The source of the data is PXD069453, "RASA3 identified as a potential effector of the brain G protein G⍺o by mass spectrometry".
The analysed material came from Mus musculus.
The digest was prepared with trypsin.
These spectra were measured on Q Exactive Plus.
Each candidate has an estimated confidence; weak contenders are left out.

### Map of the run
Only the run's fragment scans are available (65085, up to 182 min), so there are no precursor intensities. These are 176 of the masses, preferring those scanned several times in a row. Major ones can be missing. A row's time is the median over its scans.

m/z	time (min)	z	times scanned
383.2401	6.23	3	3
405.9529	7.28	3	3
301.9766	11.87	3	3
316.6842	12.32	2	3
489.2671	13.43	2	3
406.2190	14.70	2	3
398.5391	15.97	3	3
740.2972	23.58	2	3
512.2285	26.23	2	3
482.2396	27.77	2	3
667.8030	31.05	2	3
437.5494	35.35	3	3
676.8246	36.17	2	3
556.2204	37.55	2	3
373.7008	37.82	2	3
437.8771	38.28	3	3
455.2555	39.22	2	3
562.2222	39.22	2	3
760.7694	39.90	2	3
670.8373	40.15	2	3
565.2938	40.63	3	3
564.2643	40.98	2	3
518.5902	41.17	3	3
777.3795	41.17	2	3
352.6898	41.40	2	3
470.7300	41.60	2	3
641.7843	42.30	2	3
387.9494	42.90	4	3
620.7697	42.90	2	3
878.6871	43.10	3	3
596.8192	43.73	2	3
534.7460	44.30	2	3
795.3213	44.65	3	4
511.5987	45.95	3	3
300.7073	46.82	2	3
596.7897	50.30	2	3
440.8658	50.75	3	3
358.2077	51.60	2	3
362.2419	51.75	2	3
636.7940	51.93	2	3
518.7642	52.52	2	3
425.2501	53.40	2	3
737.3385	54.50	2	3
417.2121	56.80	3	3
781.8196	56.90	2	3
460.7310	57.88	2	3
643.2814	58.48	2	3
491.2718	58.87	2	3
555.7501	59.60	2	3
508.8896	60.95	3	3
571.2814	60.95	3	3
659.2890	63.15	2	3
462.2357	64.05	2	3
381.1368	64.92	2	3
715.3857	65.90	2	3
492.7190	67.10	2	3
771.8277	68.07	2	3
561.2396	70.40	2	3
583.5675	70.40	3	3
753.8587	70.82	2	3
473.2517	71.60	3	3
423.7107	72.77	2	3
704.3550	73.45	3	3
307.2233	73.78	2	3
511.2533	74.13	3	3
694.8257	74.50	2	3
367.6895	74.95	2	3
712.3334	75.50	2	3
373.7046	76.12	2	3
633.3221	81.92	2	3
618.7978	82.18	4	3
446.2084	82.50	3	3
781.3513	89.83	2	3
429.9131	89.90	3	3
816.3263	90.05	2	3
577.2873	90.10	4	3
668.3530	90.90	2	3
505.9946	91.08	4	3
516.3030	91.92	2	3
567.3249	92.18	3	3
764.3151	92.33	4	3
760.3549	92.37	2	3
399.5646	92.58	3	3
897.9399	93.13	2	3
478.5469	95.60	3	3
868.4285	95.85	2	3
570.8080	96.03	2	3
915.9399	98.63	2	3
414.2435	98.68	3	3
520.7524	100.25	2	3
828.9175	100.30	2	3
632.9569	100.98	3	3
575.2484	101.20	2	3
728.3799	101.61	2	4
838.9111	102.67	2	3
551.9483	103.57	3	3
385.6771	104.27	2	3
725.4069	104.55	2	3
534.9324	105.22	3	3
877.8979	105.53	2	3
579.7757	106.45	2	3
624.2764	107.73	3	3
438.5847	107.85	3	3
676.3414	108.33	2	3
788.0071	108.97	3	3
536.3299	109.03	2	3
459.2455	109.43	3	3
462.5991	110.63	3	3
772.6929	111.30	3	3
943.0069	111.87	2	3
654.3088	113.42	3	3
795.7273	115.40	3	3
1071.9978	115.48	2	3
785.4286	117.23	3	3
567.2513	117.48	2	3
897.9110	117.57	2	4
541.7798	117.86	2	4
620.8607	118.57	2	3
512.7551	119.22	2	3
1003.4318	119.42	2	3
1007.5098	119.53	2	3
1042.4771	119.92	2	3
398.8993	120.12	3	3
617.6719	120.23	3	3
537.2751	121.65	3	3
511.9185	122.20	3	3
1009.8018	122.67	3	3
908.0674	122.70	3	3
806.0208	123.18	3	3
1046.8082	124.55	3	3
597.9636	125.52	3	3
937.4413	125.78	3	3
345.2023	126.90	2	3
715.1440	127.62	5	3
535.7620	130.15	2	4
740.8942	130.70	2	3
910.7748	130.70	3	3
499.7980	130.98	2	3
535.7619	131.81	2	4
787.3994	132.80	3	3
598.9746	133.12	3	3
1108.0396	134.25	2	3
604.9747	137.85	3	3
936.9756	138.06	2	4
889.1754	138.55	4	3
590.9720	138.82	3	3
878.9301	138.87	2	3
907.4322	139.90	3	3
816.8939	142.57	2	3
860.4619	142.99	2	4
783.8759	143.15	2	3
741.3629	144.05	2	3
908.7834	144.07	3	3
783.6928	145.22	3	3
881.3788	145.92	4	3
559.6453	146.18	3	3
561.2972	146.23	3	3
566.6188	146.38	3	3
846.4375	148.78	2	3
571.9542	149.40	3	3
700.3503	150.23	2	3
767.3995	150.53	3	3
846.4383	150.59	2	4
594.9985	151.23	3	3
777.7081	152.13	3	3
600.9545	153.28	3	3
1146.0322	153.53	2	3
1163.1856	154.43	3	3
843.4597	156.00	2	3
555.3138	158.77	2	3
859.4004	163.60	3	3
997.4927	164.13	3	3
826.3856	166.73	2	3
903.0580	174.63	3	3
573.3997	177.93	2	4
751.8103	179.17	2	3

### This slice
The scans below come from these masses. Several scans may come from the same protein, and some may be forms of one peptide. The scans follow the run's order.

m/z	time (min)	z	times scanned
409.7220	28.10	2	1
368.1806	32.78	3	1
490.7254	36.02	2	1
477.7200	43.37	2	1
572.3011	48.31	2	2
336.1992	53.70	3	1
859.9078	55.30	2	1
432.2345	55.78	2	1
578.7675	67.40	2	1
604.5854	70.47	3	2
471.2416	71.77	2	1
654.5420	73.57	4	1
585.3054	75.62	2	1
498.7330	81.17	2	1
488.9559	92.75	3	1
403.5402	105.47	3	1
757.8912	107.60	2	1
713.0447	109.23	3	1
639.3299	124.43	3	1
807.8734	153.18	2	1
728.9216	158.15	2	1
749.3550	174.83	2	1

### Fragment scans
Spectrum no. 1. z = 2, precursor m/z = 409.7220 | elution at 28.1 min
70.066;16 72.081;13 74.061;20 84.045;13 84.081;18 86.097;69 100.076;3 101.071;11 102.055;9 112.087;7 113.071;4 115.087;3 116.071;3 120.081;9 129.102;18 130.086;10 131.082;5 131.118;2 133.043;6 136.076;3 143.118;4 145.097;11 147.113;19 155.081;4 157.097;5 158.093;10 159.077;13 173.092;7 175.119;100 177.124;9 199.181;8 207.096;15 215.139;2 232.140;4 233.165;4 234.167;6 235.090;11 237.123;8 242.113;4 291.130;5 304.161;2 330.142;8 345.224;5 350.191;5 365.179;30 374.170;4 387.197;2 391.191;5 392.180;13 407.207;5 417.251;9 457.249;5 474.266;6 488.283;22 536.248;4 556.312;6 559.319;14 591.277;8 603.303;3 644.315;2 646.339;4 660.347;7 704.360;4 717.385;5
Potential peptides:
  TGTAAIER (very high)
Protein: RELT-like protein 2 (Rell2, Q8BRJ3)
Assignments:
74.06 → a1
84.05 → E-18 immonium
86.10 → L/I immonium
102.06 → E immonium
112.09 → R-17 immonium
131.08 → a2
145.10 → internal TA-28
155.08 → internal TA-18
158.09 → y1-17
159.08 → b2
173.09 → internal TA
175.12 → y1
242.11 → b3-18
304.16 → y2
350.19 → y7-18(2+)
488.28 → y4
559.32 → y5
717.39 → y7

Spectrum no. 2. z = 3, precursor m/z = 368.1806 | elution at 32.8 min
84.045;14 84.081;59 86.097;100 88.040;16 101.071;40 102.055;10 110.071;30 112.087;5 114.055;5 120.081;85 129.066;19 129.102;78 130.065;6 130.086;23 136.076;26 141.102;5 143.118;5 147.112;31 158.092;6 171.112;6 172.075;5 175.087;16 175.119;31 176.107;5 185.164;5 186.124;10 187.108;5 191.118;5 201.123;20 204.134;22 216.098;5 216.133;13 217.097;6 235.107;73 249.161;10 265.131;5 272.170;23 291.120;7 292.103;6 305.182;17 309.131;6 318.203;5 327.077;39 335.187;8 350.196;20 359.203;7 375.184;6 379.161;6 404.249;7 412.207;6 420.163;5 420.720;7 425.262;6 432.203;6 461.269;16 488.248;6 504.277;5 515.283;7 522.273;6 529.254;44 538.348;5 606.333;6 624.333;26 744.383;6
Potential peptides:
  DFGNHQVTGK (very high)
Protein: RAB11-binding protein RELCH (Relch, Q148V7)
Assignments:
84.05 → Q-17 immonium
84.08 → K-17 immonium
88.04 → a1
101.07 → Q immonium
110.07 → H immonium
120.08 → F immonium
129.10 → y1-18
130.09 → y1-17
147.11 → y1
186.12 → y2-18
187.11 → y2-17
204.13 → y2
235.11 → a2
305.18 → y3
309.13 → internal GNH
335.19 → y6(2+)
404.25 → y4
412.21 → y8-17(2+)
420.72 → y8(2+)
515.28 → y5-17

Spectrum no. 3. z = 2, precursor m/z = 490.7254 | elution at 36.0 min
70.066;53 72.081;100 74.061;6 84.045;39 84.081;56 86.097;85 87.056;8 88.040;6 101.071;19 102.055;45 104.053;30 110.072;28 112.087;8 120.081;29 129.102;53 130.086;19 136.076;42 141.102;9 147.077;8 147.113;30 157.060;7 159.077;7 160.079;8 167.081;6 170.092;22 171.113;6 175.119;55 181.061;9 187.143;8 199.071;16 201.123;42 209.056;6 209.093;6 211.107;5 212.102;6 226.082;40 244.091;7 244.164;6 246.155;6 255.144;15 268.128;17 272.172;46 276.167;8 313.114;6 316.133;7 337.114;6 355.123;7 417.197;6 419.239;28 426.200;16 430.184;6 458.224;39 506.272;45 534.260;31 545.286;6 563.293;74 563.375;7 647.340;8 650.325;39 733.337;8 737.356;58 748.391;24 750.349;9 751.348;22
Potential peptides:
  ENSSGSFPR (very high)
Protein: RAB11-binding protein RELCH (Relch, Q148V7)
Assignments:
70.07 → P immonium
84.05 → E-18 immonium
87.06 → N immonium
102.06 → a1
112.09 → R-17 immonium
120.08 → F immonium
175.12 → y1
226.08 → b2-18
244.09 → b2
255.14 → y2-17
272.17 → y2
313.11 → b3-18
417.20 → y8-18(2+)
419.24 → y3
426.20 → y8(2+)
506.27 → y4
545.29 → y5-18
563.29 → y5
650.33 → y6
737.36 → y7

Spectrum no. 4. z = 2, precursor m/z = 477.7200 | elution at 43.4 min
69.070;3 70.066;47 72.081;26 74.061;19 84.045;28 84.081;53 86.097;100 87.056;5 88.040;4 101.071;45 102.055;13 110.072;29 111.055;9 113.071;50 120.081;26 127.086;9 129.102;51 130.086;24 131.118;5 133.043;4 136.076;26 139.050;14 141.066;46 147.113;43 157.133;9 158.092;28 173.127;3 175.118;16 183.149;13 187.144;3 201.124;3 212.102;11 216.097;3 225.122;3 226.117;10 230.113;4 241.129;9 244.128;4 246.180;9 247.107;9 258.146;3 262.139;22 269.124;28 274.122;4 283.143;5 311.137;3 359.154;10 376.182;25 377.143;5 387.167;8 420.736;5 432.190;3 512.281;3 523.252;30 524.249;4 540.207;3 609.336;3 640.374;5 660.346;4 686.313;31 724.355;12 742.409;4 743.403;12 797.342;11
Potential peptides:
  [+26.0157]-GGQYFNDK (high)
Protein: Synaptic vesicle glycoprotein 2A (Sv2a, Q9JIS5)
Assignments:
84.05 → b1
84.08 → K-17 immonium
87.06 → N immonium
88.04 → D immonium
101.07 → Q immonium
113.07 → a2
120.08 → F immonium
129.10 → y1-18
130.09 → y1-17
136.08 → Y immonium
141.07 → b2
147.11 → y1
241.13 → a3
244.13 → y2-18
262.14 → y2
269.12 → b3
359.15 → y3-17
376.18 → y3
377.14 → internal FND
432.19 → b4
523.25 → y4
540.21 → internal YFND
686.31 → y5
797.34 → y6-17

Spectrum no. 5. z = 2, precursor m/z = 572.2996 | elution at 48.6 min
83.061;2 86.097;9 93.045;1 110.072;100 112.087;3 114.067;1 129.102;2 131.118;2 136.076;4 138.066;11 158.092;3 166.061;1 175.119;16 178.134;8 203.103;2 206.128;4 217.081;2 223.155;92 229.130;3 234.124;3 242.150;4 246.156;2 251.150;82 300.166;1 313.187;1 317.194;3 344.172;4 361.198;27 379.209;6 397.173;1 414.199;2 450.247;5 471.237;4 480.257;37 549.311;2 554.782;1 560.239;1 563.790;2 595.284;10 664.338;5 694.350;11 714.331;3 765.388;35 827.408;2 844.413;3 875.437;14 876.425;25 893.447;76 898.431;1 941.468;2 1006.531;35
Potential peptides:
  HLQAVDYAAR (very high)
Protein: Synaptic vesicle glycoprotein 2A (Sv2a, Q9JIS5)
Assignments:
86.10 → L/I immonium
110.07 → H immonium
112.09 → R-17 immonium
136.08 → Y immonium
158.09 → y1-17
175.12 → y1
223.16 → a2
229.13 → y2-17
242.15 → internal LQ
246.16 → y2
251.15 → b2
300.17 → y3-17
313.19 → internal LQA
317.19 → y3
361.20 → b3-18
379.21 → b3
414.20 → internal QAVD
450.25 → b4
480.26 → y4
549.31 → b5
563.79 → precursor-17(2+)
595.28 → y5
664.34 → b6
694.35 → y6
765.39 → y7
827.41 → b7
875.44 → y8-18
876.43 → y8-17
893.45 → y8
898.43 → b8
1006.53 → y9

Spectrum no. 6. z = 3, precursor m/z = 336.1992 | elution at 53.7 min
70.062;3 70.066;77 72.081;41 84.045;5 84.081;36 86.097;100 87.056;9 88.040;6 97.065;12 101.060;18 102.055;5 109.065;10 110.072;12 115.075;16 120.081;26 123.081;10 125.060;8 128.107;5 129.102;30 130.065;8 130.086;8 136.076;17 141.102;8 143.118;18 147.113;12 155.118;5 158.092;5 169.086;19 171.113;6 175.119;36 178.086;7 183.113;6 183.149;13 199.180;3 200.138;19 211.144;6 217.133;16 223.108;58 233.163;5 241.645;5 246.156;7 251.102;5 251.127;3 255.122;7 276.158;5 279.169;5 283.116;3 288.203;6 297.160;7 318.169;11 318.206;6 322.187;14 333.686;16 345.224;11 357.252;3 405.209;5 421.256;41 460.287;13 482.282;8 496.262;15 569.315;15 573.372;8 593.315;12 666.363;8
Potential peptides:
  NILPSHVAR (very high)
Protein: Adenylate cyclase type 8 (Adcy8, P97490)
Assignments:
70.07 → P immonium
72.08 → V immonium
86.10 → L/I immonium
87.06 → a1
110.07 → H immonium
158.09 → y1-17
175.12 → y1
200.14 → a2
241.65 → y4(2+)
246.16 → y2
276.16 → y5-18(2+)
333.69 → y6(2+)
345.22 → y3
482.28 → y4
569.32 → y5
666.36 → y6

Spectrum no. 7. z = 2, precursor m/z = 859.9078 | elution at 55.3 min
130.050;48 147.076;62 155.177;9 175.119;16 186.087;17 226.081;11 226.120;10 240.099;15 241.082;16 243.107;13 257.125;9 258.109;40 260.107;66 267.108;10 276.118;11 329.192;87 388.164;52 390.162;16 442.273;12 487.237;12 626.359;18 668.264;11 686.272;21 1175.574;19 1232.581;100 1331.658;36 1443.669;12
Potential peptides:
  MQQVGGSGQTESSLPGR (high)
Protein: C-Jun-amino-terminal kinase-interacting protein 3 (Mapk8ip3, Q9ESN9)
Assignments:
175.12 → y1
186.09 → internal GQ
257.13 → internal QQ
260.11 → b2
329.19 → y3
388.16 → b3
442.27 → y4
487.24 → b4
1175.57 → y12
1232.58 → y13
1331.66 → y14

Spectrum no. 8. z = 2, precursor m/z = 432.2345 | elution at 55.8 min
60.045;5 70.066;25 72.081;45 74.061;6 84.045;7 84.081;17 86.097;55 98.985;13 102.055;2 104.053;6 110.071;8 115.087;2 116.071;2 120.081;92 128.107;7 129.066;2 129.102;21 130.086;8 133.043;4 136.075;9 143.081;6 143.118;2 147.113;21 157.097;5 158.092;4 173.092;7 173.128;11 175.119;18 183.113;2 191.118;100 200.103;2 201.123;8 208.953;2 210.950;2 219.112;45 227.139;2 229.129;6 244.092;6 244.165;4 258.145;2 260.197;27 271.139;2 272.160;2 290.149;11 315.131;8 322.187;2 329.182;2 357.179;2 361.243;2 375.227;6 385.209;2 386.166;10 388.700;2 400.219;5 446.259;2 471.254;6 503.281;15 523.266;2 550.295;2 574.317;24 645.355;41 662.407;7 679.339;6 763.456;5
Potential peptides:
  AFAAGADIK (very high)
Protein: Enoyl-CoA hydratase, mitochondrial (Echs1, Q8BH95)
Assignments:
84.08 → K-17 immonium
86.10 → L/I immonium
115.09 → internal AA-28
120.08 → F immonium
129.07 → internal AG
129.10 → y1-18
130.09 → y1-17
143.08 → internal AA
147.11 → y1
191.12 → a2
200.10 → internal AAG
219.11 → b2
244.09 → internal GAD
260.20 → y2
271.14 → internal AAGA
290.15 → b3
315.13 → internal AGAD
357.18 → internal GADI
375.23 → y3
446.26 → y4
503.28 → y5
574.32 → y6
645.36 → y7

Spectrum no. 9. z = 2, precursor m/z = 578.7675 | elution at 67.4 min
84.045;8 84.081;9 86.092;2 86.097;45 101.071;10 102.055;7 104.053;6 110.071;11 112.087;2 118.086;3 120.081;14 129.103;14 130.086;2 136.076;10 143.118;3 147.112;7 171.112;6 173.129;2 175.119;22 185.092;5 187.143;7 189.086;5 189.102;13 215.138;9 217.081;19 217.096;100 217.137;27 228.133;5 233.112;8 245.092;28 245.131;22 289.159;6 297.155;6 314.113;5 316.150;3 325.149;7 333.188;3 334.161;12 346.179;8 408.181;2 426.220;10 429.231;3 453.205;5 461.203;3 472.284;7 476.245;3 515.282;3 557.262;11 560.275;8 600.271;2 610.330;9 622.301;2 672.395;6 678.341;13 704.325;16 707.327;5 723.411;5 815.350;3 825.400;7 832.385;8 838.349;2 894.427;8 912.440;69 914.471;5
Potential peptides:
  [-17.0265]-QNVQFMHNR (very high)
Protein: Ubiquitin carboxyl-terminal hydrolase 9X (Usp9x, P70398)
Assignments:
84.05 → a1
101.07 → Q immonium
104.05 → M immonium
110.07 → H immonium
112.09 → R-17 immonium
120.08 → F immonium
175.12 → y1
289.16 → y2
297.16 → a3
325.15 → b3
408.18 → y6-17(2+)
426.22 → y3
453.21 → b4
557.26 → y4
600.27 → b5
704.33 → y5
815.35 → y6-17
832.39 → y6

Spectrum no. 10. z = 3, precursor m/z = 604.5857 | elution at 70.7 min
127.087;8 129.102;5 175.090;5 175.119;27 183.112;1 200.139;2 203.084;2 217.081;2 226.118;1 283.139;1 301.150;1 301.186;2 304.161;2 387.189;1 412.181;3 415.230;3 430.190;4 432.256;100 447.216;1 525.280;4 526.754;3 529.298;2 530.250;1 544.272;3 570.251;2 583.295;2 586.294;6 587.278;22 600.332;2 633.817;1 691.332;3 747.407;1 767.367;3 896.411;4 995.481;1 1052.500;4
Potential peptides: no reliable match

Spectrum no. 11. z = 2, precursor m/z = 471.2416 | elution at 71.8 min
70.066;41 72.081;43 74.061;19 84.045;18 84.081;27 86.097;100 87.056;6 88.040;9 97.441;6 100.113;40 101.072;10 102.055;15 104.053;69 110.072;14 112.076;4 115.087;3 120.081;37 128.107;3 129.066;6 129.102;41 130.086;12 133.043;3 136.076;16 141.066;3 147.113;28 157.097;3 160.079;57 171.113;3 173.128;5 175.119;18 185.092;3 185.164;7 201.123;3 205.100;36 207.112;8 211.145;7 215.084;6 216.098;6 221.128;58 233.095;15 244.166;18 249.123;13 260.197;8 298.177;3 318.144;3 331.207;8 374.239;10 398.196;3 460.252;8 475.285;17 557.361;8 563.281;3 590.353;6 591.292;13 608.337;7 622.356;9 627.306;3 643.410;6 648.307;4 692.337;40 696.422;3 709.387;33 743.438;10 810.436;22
Potential peptides:
  MTSFTNLK (very high)
Protein: Ras-related protein Rab-33A (Rab33a, P97950)
Assignments:
74.06 → T immonium
84.08 → K-17 immonium
86.10 → L/I immonium
87.06 → N immonium
104.05 → M immonium
120.08 → F immonium
129.10 → y1-18
130.09 → y1-17
147.11 → y1
205.10 → a2
215.08 → b2-18
233.10 → b2
260.20 → y2
374.24 → y3
475.29 → y4
622.36 → y5
709.39 → y6
810.44 → y7

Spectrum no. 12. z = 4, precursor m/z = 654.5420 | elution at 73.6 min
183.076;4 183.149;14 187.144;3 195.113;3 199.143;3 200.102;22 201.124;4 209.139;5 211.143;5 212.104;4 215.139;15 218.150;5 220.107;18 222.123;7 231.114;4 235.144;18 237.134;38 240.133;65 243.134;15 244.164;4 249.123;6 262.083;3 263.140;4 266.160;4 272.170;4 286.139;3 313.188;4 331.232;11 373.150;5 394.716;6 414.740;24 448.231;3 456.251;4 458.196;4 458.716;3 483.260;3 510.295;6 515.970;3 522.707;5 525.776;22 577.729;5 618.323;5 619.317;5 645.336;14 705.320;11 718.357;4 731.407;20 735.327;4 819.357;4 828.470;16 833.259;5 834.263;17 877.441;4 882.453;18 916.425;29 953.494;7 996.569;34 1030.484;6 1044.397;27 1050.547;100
Potential peptides: no peptide assigned

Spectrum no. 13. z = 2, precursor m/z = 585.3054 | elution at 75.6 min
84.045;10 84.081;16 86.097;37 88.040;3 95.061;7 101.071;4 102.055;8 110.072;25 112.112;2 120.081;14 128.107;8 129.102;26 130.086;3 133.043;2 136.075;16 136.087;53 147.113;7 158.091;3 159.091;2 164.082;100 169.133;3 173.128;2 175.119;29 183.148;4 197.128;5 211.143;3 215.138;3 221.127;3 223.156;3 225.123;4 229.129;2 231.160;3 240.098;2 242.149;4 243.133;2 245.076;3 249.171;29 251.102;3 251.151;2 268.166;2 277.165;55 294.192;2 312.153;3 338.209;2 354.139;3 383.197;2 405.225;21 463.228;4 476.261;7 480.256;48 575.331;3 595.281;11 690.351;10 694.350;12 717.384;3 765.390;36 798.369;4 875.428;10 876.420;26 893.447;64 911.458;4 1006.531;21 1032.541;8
Against scan 5, this peptide measures about 26.01 Da heavier. Shared peaks include scan 5's y1, y4, y5, y6, y7, y8 and y9. Moved by the same mass: scan 5's b2 to 277.17, b3 to 405.23, b4 to 476.26, b5 to 575.33, b6 to 690.35.
Potential peptides:
  [+26.0157]-HLQAVDYAAR (high)
Protein: Synaptic vesicle glycoprotein 2A (Sv2a, Q9JIS5)
Assignments:
84.05 → Q-17 immonium
86.10 → L/I immonium
88.04 → D immonium
101.07 → Q immonium
110.07 → H immonium
136.08 → Y immonium
136.09 → a1
158.09 → y1-17
164.08 → b1
175.12 → y1
229.13 → y2-17
242.15 → internal LQ
249.17 → a2
277.17 → b2
383.20 → y7(2+)
405.23 → b3
463.23 → y4-17
476.26 → b4
480.26 → y4
575.33 → b5
595.28 → y5
690.35 → b6
694.35 → y6
765.39 → y7
875.43 → y8-18
876.42 → y8-17
893.45 → y8
1006.53 → y9

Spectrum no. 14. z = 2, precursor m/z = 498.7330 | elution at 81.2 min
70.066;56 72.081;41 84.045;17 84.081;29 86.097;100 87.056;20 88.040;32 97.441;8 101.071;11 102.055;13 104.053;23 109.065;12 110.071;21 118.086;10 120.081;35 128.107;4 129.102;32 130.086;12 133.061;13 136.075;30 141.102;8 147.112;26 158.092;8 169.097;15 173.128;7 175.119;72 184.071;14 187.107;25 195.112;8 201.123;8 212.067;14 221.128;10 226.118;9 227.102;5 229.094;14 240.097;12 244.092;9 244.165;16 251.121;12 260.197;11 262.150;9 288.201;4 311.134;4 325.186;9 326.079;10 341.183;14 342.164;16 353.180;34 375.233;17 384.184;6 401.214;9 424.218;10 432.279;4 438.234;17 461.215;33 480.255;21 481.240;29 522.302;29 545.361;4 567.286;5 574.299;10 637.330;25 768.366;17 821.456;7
Potential peptides:
  NNMDFSIR (very high)
Protein: Tyrosine-protein phosphatase non-receptor type substrate 1 (Sirpa, P97797)
Assignments:
86.10 → L/I immonium
87.06 → a1
88.04 → D immonium
104.05 → M immonium
120.08 → F immonium
158.09 → y1-17
175.12 → y1
212.07 → b2-17
229.09 → b2
288.20 → y2
375.23 → y3
522.30 → y4
637.33 → y5
768.37 → y6

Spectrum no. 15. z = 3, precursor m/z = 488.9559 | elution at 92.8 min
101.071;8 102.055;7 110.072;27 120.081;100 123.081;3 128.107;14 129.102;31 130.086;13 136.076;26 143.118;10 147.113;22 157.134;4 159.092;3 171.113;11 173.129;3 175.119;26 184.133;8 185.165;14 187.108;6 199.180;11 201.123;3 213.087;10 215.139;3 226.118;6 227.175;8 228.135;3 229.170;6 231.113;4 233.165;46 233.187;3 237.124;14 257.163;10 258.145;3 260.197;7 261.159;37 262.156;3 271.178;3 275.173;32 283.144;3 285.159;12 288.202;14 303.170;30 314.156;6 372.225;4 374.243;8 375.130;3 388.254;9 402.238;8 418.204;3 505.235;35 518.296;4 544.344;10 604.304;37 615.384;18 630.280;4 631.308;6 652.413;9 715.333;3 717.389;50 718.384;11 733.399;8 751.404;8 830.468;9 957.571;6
Potential peptides:
  IGISHGSVVAGVIGAK (very high)
Protein: Adenylate cyclase type 8 (Adcy8, P97490)
Assignments:
110.07 → H immonium
129.10 → y1-18
130.09 → y1-17
143.12 → a2
147.11 → y1
171.11 → b2
201.12 → y2-17
228.14 → internal VAG
258.15 → y3-17
275.17 → y3
388.25 → y4
544.34 → y6
615.38 → y7
733.40 → b8-18
751.40 → b8
957.57 → y11

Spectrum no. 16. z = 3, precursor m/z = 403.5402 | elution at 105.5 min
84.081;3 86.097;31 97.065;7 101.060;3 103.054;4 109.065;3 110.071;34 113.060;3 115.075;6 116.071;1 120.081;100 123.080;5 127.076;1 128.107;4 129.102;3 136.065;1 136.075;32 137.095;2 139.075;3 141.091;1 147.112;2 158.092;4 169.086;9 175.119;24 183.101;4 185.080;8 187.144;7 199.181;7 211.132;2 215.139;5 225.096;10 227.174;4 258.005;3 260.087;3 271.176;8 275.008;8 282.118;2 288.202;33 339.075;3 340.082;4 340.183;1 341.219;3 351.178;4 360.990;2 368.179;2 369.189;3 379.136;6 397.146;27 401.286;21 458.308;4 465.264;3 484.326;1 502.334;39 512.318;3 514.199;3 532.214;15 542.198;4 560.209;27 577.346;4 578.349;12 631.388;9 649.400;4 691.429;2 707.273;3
Potential peptides:
  HSGDYFTLLR (very high)
Protein: Ubiquitin carboxyl-terminal hydrolase 9X (Usp9x, P70398)
Assignments:
86.10 → L/I immonium
110.07 → H immonium
120.08 → F immonium
136.08 → Y immonium
158.09 → y1-17
175.12 → y1
187.14 → internal TL-28
199.18 → internal LL-28
215.14 → internal TL
225.10 → b2
227.17 → internal LL
260.09 → internal SGD
271.18 → y2-17
282.12 → b3
288.20 → y2
379.14 → b4-18
397.15 → b4
401.29 → y3
484.33 → y4-18
502.33 → y4
532.21 → a5
542.20 → b5-18
560.21 → b5
631.39 → y5-18
649.40 → y5
707.27 → b6

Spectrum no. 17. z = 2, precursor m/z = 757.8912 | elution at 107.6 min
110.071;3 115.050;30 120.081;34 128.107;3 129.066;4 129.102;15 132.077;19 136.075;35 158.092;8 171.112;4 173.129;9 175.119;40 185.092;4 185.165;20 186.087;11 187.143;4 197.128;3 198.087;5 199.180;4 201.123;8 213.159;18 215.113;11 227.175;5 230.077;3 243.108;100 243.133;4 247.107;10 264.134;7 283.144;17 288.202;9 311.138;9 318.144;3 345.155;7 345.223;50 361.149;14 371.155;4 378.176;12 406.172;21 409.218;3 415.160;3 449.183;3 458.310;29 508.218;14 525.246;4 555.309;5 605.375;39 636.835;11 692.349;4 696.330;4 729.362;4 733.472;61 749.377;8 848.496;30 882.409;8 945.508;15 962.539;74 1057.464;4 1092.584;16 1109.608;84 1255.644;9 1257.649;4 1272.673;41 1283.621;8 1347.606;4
Potential peptides:
  GGQYFNDKFIGLR (very high)
Protein: Synaptic vesicle glycoprotein 2A (Sv2a, Q9JIS5)
Assignments:
115.05 → b2
120.08 → F immonium
136.08 → Y immonium
158.09 → y1-17
171.11 → internal IG
175.12 → y1
186.09 → internal GQ
215.11 → a3
230.08 → internal ND
243.11 → b3
283.14 → internal YF-28
288.20 → y2
311.14 → internal YF
345.22 → y3
378.18 → a4
406.17 → b4
458.31 → y4
555.31 → y9(2+)
605.38 → y5
636.84 → y10(2+)
692.35 → y11-17(2+)
733.47 → y6
749.38 → precursor-17(2+)
848.50 → y7
945.51 → y8-17
962.54 → y8
1057.46 → b9
1092.58 → y9-17
1109.61 → y9
1255.64 → y10-17
1272.67 → y10

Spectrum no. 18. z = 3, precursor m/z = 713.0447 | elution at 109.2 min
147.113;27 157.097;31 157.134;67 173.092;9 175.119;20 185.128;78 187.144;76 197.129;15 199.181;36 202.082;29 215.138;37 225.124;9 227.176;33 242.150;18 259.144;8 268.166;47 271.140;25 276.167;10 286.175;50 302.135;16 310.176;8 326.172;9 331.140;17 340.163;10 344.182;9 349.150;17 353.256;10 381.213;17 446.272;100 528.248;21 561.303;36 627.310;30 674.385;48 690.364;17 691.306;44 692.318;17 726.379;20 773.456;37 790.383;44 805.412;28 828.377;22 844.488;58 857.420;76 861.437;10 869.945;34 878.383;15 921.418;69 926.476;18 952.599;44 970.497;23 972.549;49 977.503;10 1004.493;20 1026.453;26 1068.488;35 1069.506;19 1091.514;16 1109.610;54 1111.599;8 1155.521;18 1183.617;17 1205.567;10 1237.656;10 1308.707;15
Potential peptides:
  LATLETEAAQHQAVIDGLTR (very high)
Protein: Protein phosphatase 1 regulatory subunit 21 (Ppp1r21, Q3TDD9)
Assignments:
157.13 → a2
173.09 → internal AT
175.12 → y1
185.13 → b2
187.14 → internal TL-28
197.13 → internal TL-18
215.14 → internal TL
259.14 → y2-17
268.17 → b3-18
271.14 → internal AAQ
276.17 → y2
286.18 → b3
302.14 → internal TEA
326.17 → internal TLE-18
344.18 → internal TLE
446.27 → y4
561.30 → y5
674.39 → y6
690.36 → y13(2+)
773.46 → y7
805.41 → y15(2+)
844.49 → y8
861.44 → y16-17(2+)
869.95 → y16(2+)
926.48 → y17(2+)
972.55 → y9
1109.61 → y10
1237.66 → y11
1308.71 → y12

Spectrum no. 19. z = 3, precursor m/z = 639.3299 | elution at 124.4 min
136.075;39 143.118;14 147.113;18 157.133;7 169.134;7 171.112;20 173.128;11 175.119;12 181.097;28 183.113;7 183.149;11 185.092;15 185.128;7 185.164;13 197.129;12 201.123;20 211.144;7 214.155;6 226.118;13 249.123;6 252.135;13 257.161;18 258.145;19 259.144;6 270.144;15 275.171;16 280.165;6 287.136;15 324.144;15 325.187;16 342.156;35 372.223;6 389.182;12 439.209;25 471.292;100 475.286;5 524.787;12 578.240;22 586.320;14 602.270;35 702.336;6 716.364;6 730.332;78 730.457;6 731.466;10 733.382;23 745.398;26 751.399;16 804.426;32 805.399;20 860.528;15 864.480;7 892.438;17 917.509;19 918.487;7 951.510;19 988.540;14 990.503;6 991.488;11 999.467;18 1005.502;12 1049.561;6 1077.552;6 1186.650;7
Potential peptides:
  HGFPYQPTALAFDPVQK (very high)
Protein: Syntaxin-binding protein 5-like (Stxbp5l, Q5DQR4)
Assignments:
136.08 → Y immonium
147.11 → y1
157.13 → internal AL-28
169.13 → internal PV-28
185.13 → internal AL
197.13 → internal PV
226.12 → internal QP
252.14 → internal PTA-18
257.16 → y2-18
258.15 → y2-17
270.14 → internal PTA
275.17 → y2
324.14 → b3-18
325.19 → internal PVQ
342.16 → b3
389.18 → internal PYQ
439.21 → b4
471.29 → y4
586.32 → y5
602.27 → b5
702.34 → a6
716.36 → y6-17
730.33 → b6
733.38 → y6
804.43 → y7
917.51 → y8
988.54 → y9
999.47 → b9
1186.65 → y11
Another precursor seems to contribute: LDPSIFESLQK/2 at m/z 638.84, with y4 475.29, y6 751.40, y7 864.48, y8 951.51

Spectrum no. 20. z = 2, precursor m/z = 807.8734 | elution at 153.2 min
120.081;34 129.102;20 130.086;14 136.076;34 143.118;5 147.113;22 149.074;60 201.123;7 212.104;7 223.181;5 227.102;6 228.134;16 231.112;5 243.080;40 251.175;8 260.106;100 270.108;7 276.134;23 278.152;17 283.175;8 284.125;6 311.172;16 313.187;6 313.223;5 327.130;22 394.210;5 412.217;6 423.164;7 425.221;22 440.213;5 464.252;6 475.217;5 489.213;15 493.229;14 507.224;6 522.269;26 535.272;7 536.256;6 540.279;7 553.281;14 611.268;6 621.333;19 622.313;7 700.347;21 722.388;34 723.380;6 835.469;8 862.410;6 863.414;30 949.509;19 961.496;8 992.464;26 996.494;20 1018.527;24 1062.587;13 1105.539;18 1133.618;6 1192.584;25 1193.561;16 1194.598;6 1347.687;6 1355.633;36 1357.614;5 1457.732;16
Potential peptides:
  MQYSLEYFQFMK (very high)
Protein: Ubiquitin carboxyl-terminal hydrolase 9X (Usp9x, P70398)
Assignments:
120.08 → F immonium
129.10 → y1-18
130.09 → y1-17
136.08 → Y immonium
147.11 → y1
201.12 → internal SL
243.08 → b2-17
260.11 → b2
276.13 → internal FQ
278.15 → y2
423.16 → b3
425.22 → y3
493.23 → internal YSLE
535.27 → y4-18
536.26 → y4-17
553.28 → y4
700.35 → y5
863.41 → y6
992.46 → y7
1105.54 → y8
1192.58 → y9
1355.63 → y10

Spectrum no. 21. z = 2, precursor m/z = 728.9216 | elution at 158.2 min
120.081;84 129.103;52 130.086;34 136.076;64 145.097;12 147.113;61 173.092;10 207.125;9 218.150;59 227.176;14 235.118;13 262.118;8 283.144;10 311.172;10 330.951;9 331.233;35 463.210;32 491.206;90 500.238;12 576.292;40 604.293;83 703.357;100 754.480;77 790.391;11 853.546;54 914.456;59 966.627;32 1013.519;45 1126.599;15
Potential peptides:
  C[+39.9949]LPHIVPNVLLAK (moderate)
Protein: RAB11-binding protein RELCH (Relch, Q148V7), if the peptide is right
Assignments:
129.10 → y1-18
130.09 → y1-17
147.11 → y1
207.13 → internal PH-28
218.15 → y2
227.18 → internal LL
235.12 → internal PH
311.17 → internal VPN
331.23 → y3
463.21 → a4
491.21 → b4
576.29 → a5
604.29 → b5
703.36 → b6
754.48 → y7
853.55 → y8
914.46 → b8
966.63 → y9
1013.52 → b9
1126.60 → b10

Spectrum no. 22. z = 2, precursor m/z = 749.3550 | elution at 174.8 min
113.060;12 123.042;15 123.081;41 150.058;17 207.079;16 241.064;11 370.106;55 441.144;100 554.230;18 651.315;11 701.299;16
Potential peptides:
  RIDM[+15.9949]SLDDFQNK (low)
Protein: BCLAF1 and THRAP3 family member 3 (Bclaf3, A2AG58), if the peptide is right
Assignments:
651.32 → y5

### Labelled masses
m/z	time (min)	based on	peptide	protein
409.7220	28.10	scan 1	TGTAAIER	Rell2
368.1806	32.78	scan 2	DFGNHQVTGK	Relch
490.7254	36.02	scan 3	ENSSGSFPR	Relch
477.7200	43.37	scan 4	[+26.0157]-GGQYFNDK	Sv2a
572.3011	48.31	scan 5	HLQAVDYAAR	Sv2a
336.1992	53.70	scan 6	NILPSHVAR	Adcy8
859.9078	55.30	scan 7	MQQVGGSGQTESSLPGR	Mapk8ip3
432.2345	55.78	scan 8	AFAAGADIK	Echs1
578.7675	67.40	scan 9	[-17.0265]-QNVQFMHNR	Usp9x
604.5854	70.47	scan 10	unknown	-
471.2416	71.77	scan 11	MTSFTNLK	Rab33a
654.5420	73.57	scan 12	unknown	-
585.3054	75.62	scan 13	[+26.0157]-HLQAVDYAAR	Sv2a
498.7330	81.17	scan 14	NNMDFSIR	Sirpa
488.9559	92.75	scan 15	IGISHGSVVAGVIGAK	Adcy8
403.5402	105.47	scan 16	HSGDYFTLLR	Usp9x
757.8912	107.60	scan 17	GGQYFNDKFIGLR	Sv2a
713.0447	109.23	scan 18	LATLETEAAQHQAVIDGLTR	Ppp1r21
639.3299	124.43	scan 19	HGFPYQPTALAFDPVQK	Stxbp5l
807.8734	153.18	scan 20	MQYSLEYFQFMK	Usp9x
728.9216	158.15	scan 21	C[+39.9949]LPHIVPNVLLAK (uncertain)	Relch, if the peptide is right
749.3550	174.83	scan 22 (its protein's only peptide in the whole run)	RIDM[+15.9949]SLDDFQNK (uncertain)	Bclaf3, if the peptide is right (rests on one peptide)

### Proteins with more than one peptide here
- Scans 2 and 3: 2 peptides of RAB11-binding protein RELCH (Relch, Q148V7). These scans cover residues 310-319 and 451-459 of its 1216 residues. Scan 21 may belong here too.
- Scans 4, 5, 13 and 17: 3 peptides of Synaptic vesicle glycoprotein 2A (Sv2a, Q9JIS5). These scans cover residues 474-483 and 508-520 of its 742 residues.
- Scans 6 and 15: 2 peptides of Adenylate cyclase type 8 (Adcy8, P97490). These scans cover residues 951-959 and 1087-1102 of its 1249 residues.
- Scans 9, 16 and 20: 3 peptides of Ubiquitin carboxyl-terminal hydrolase 9X (Usp9x, P70398). These scans cover residues 1371-1380 and 1994-2014 of its 2559 residues.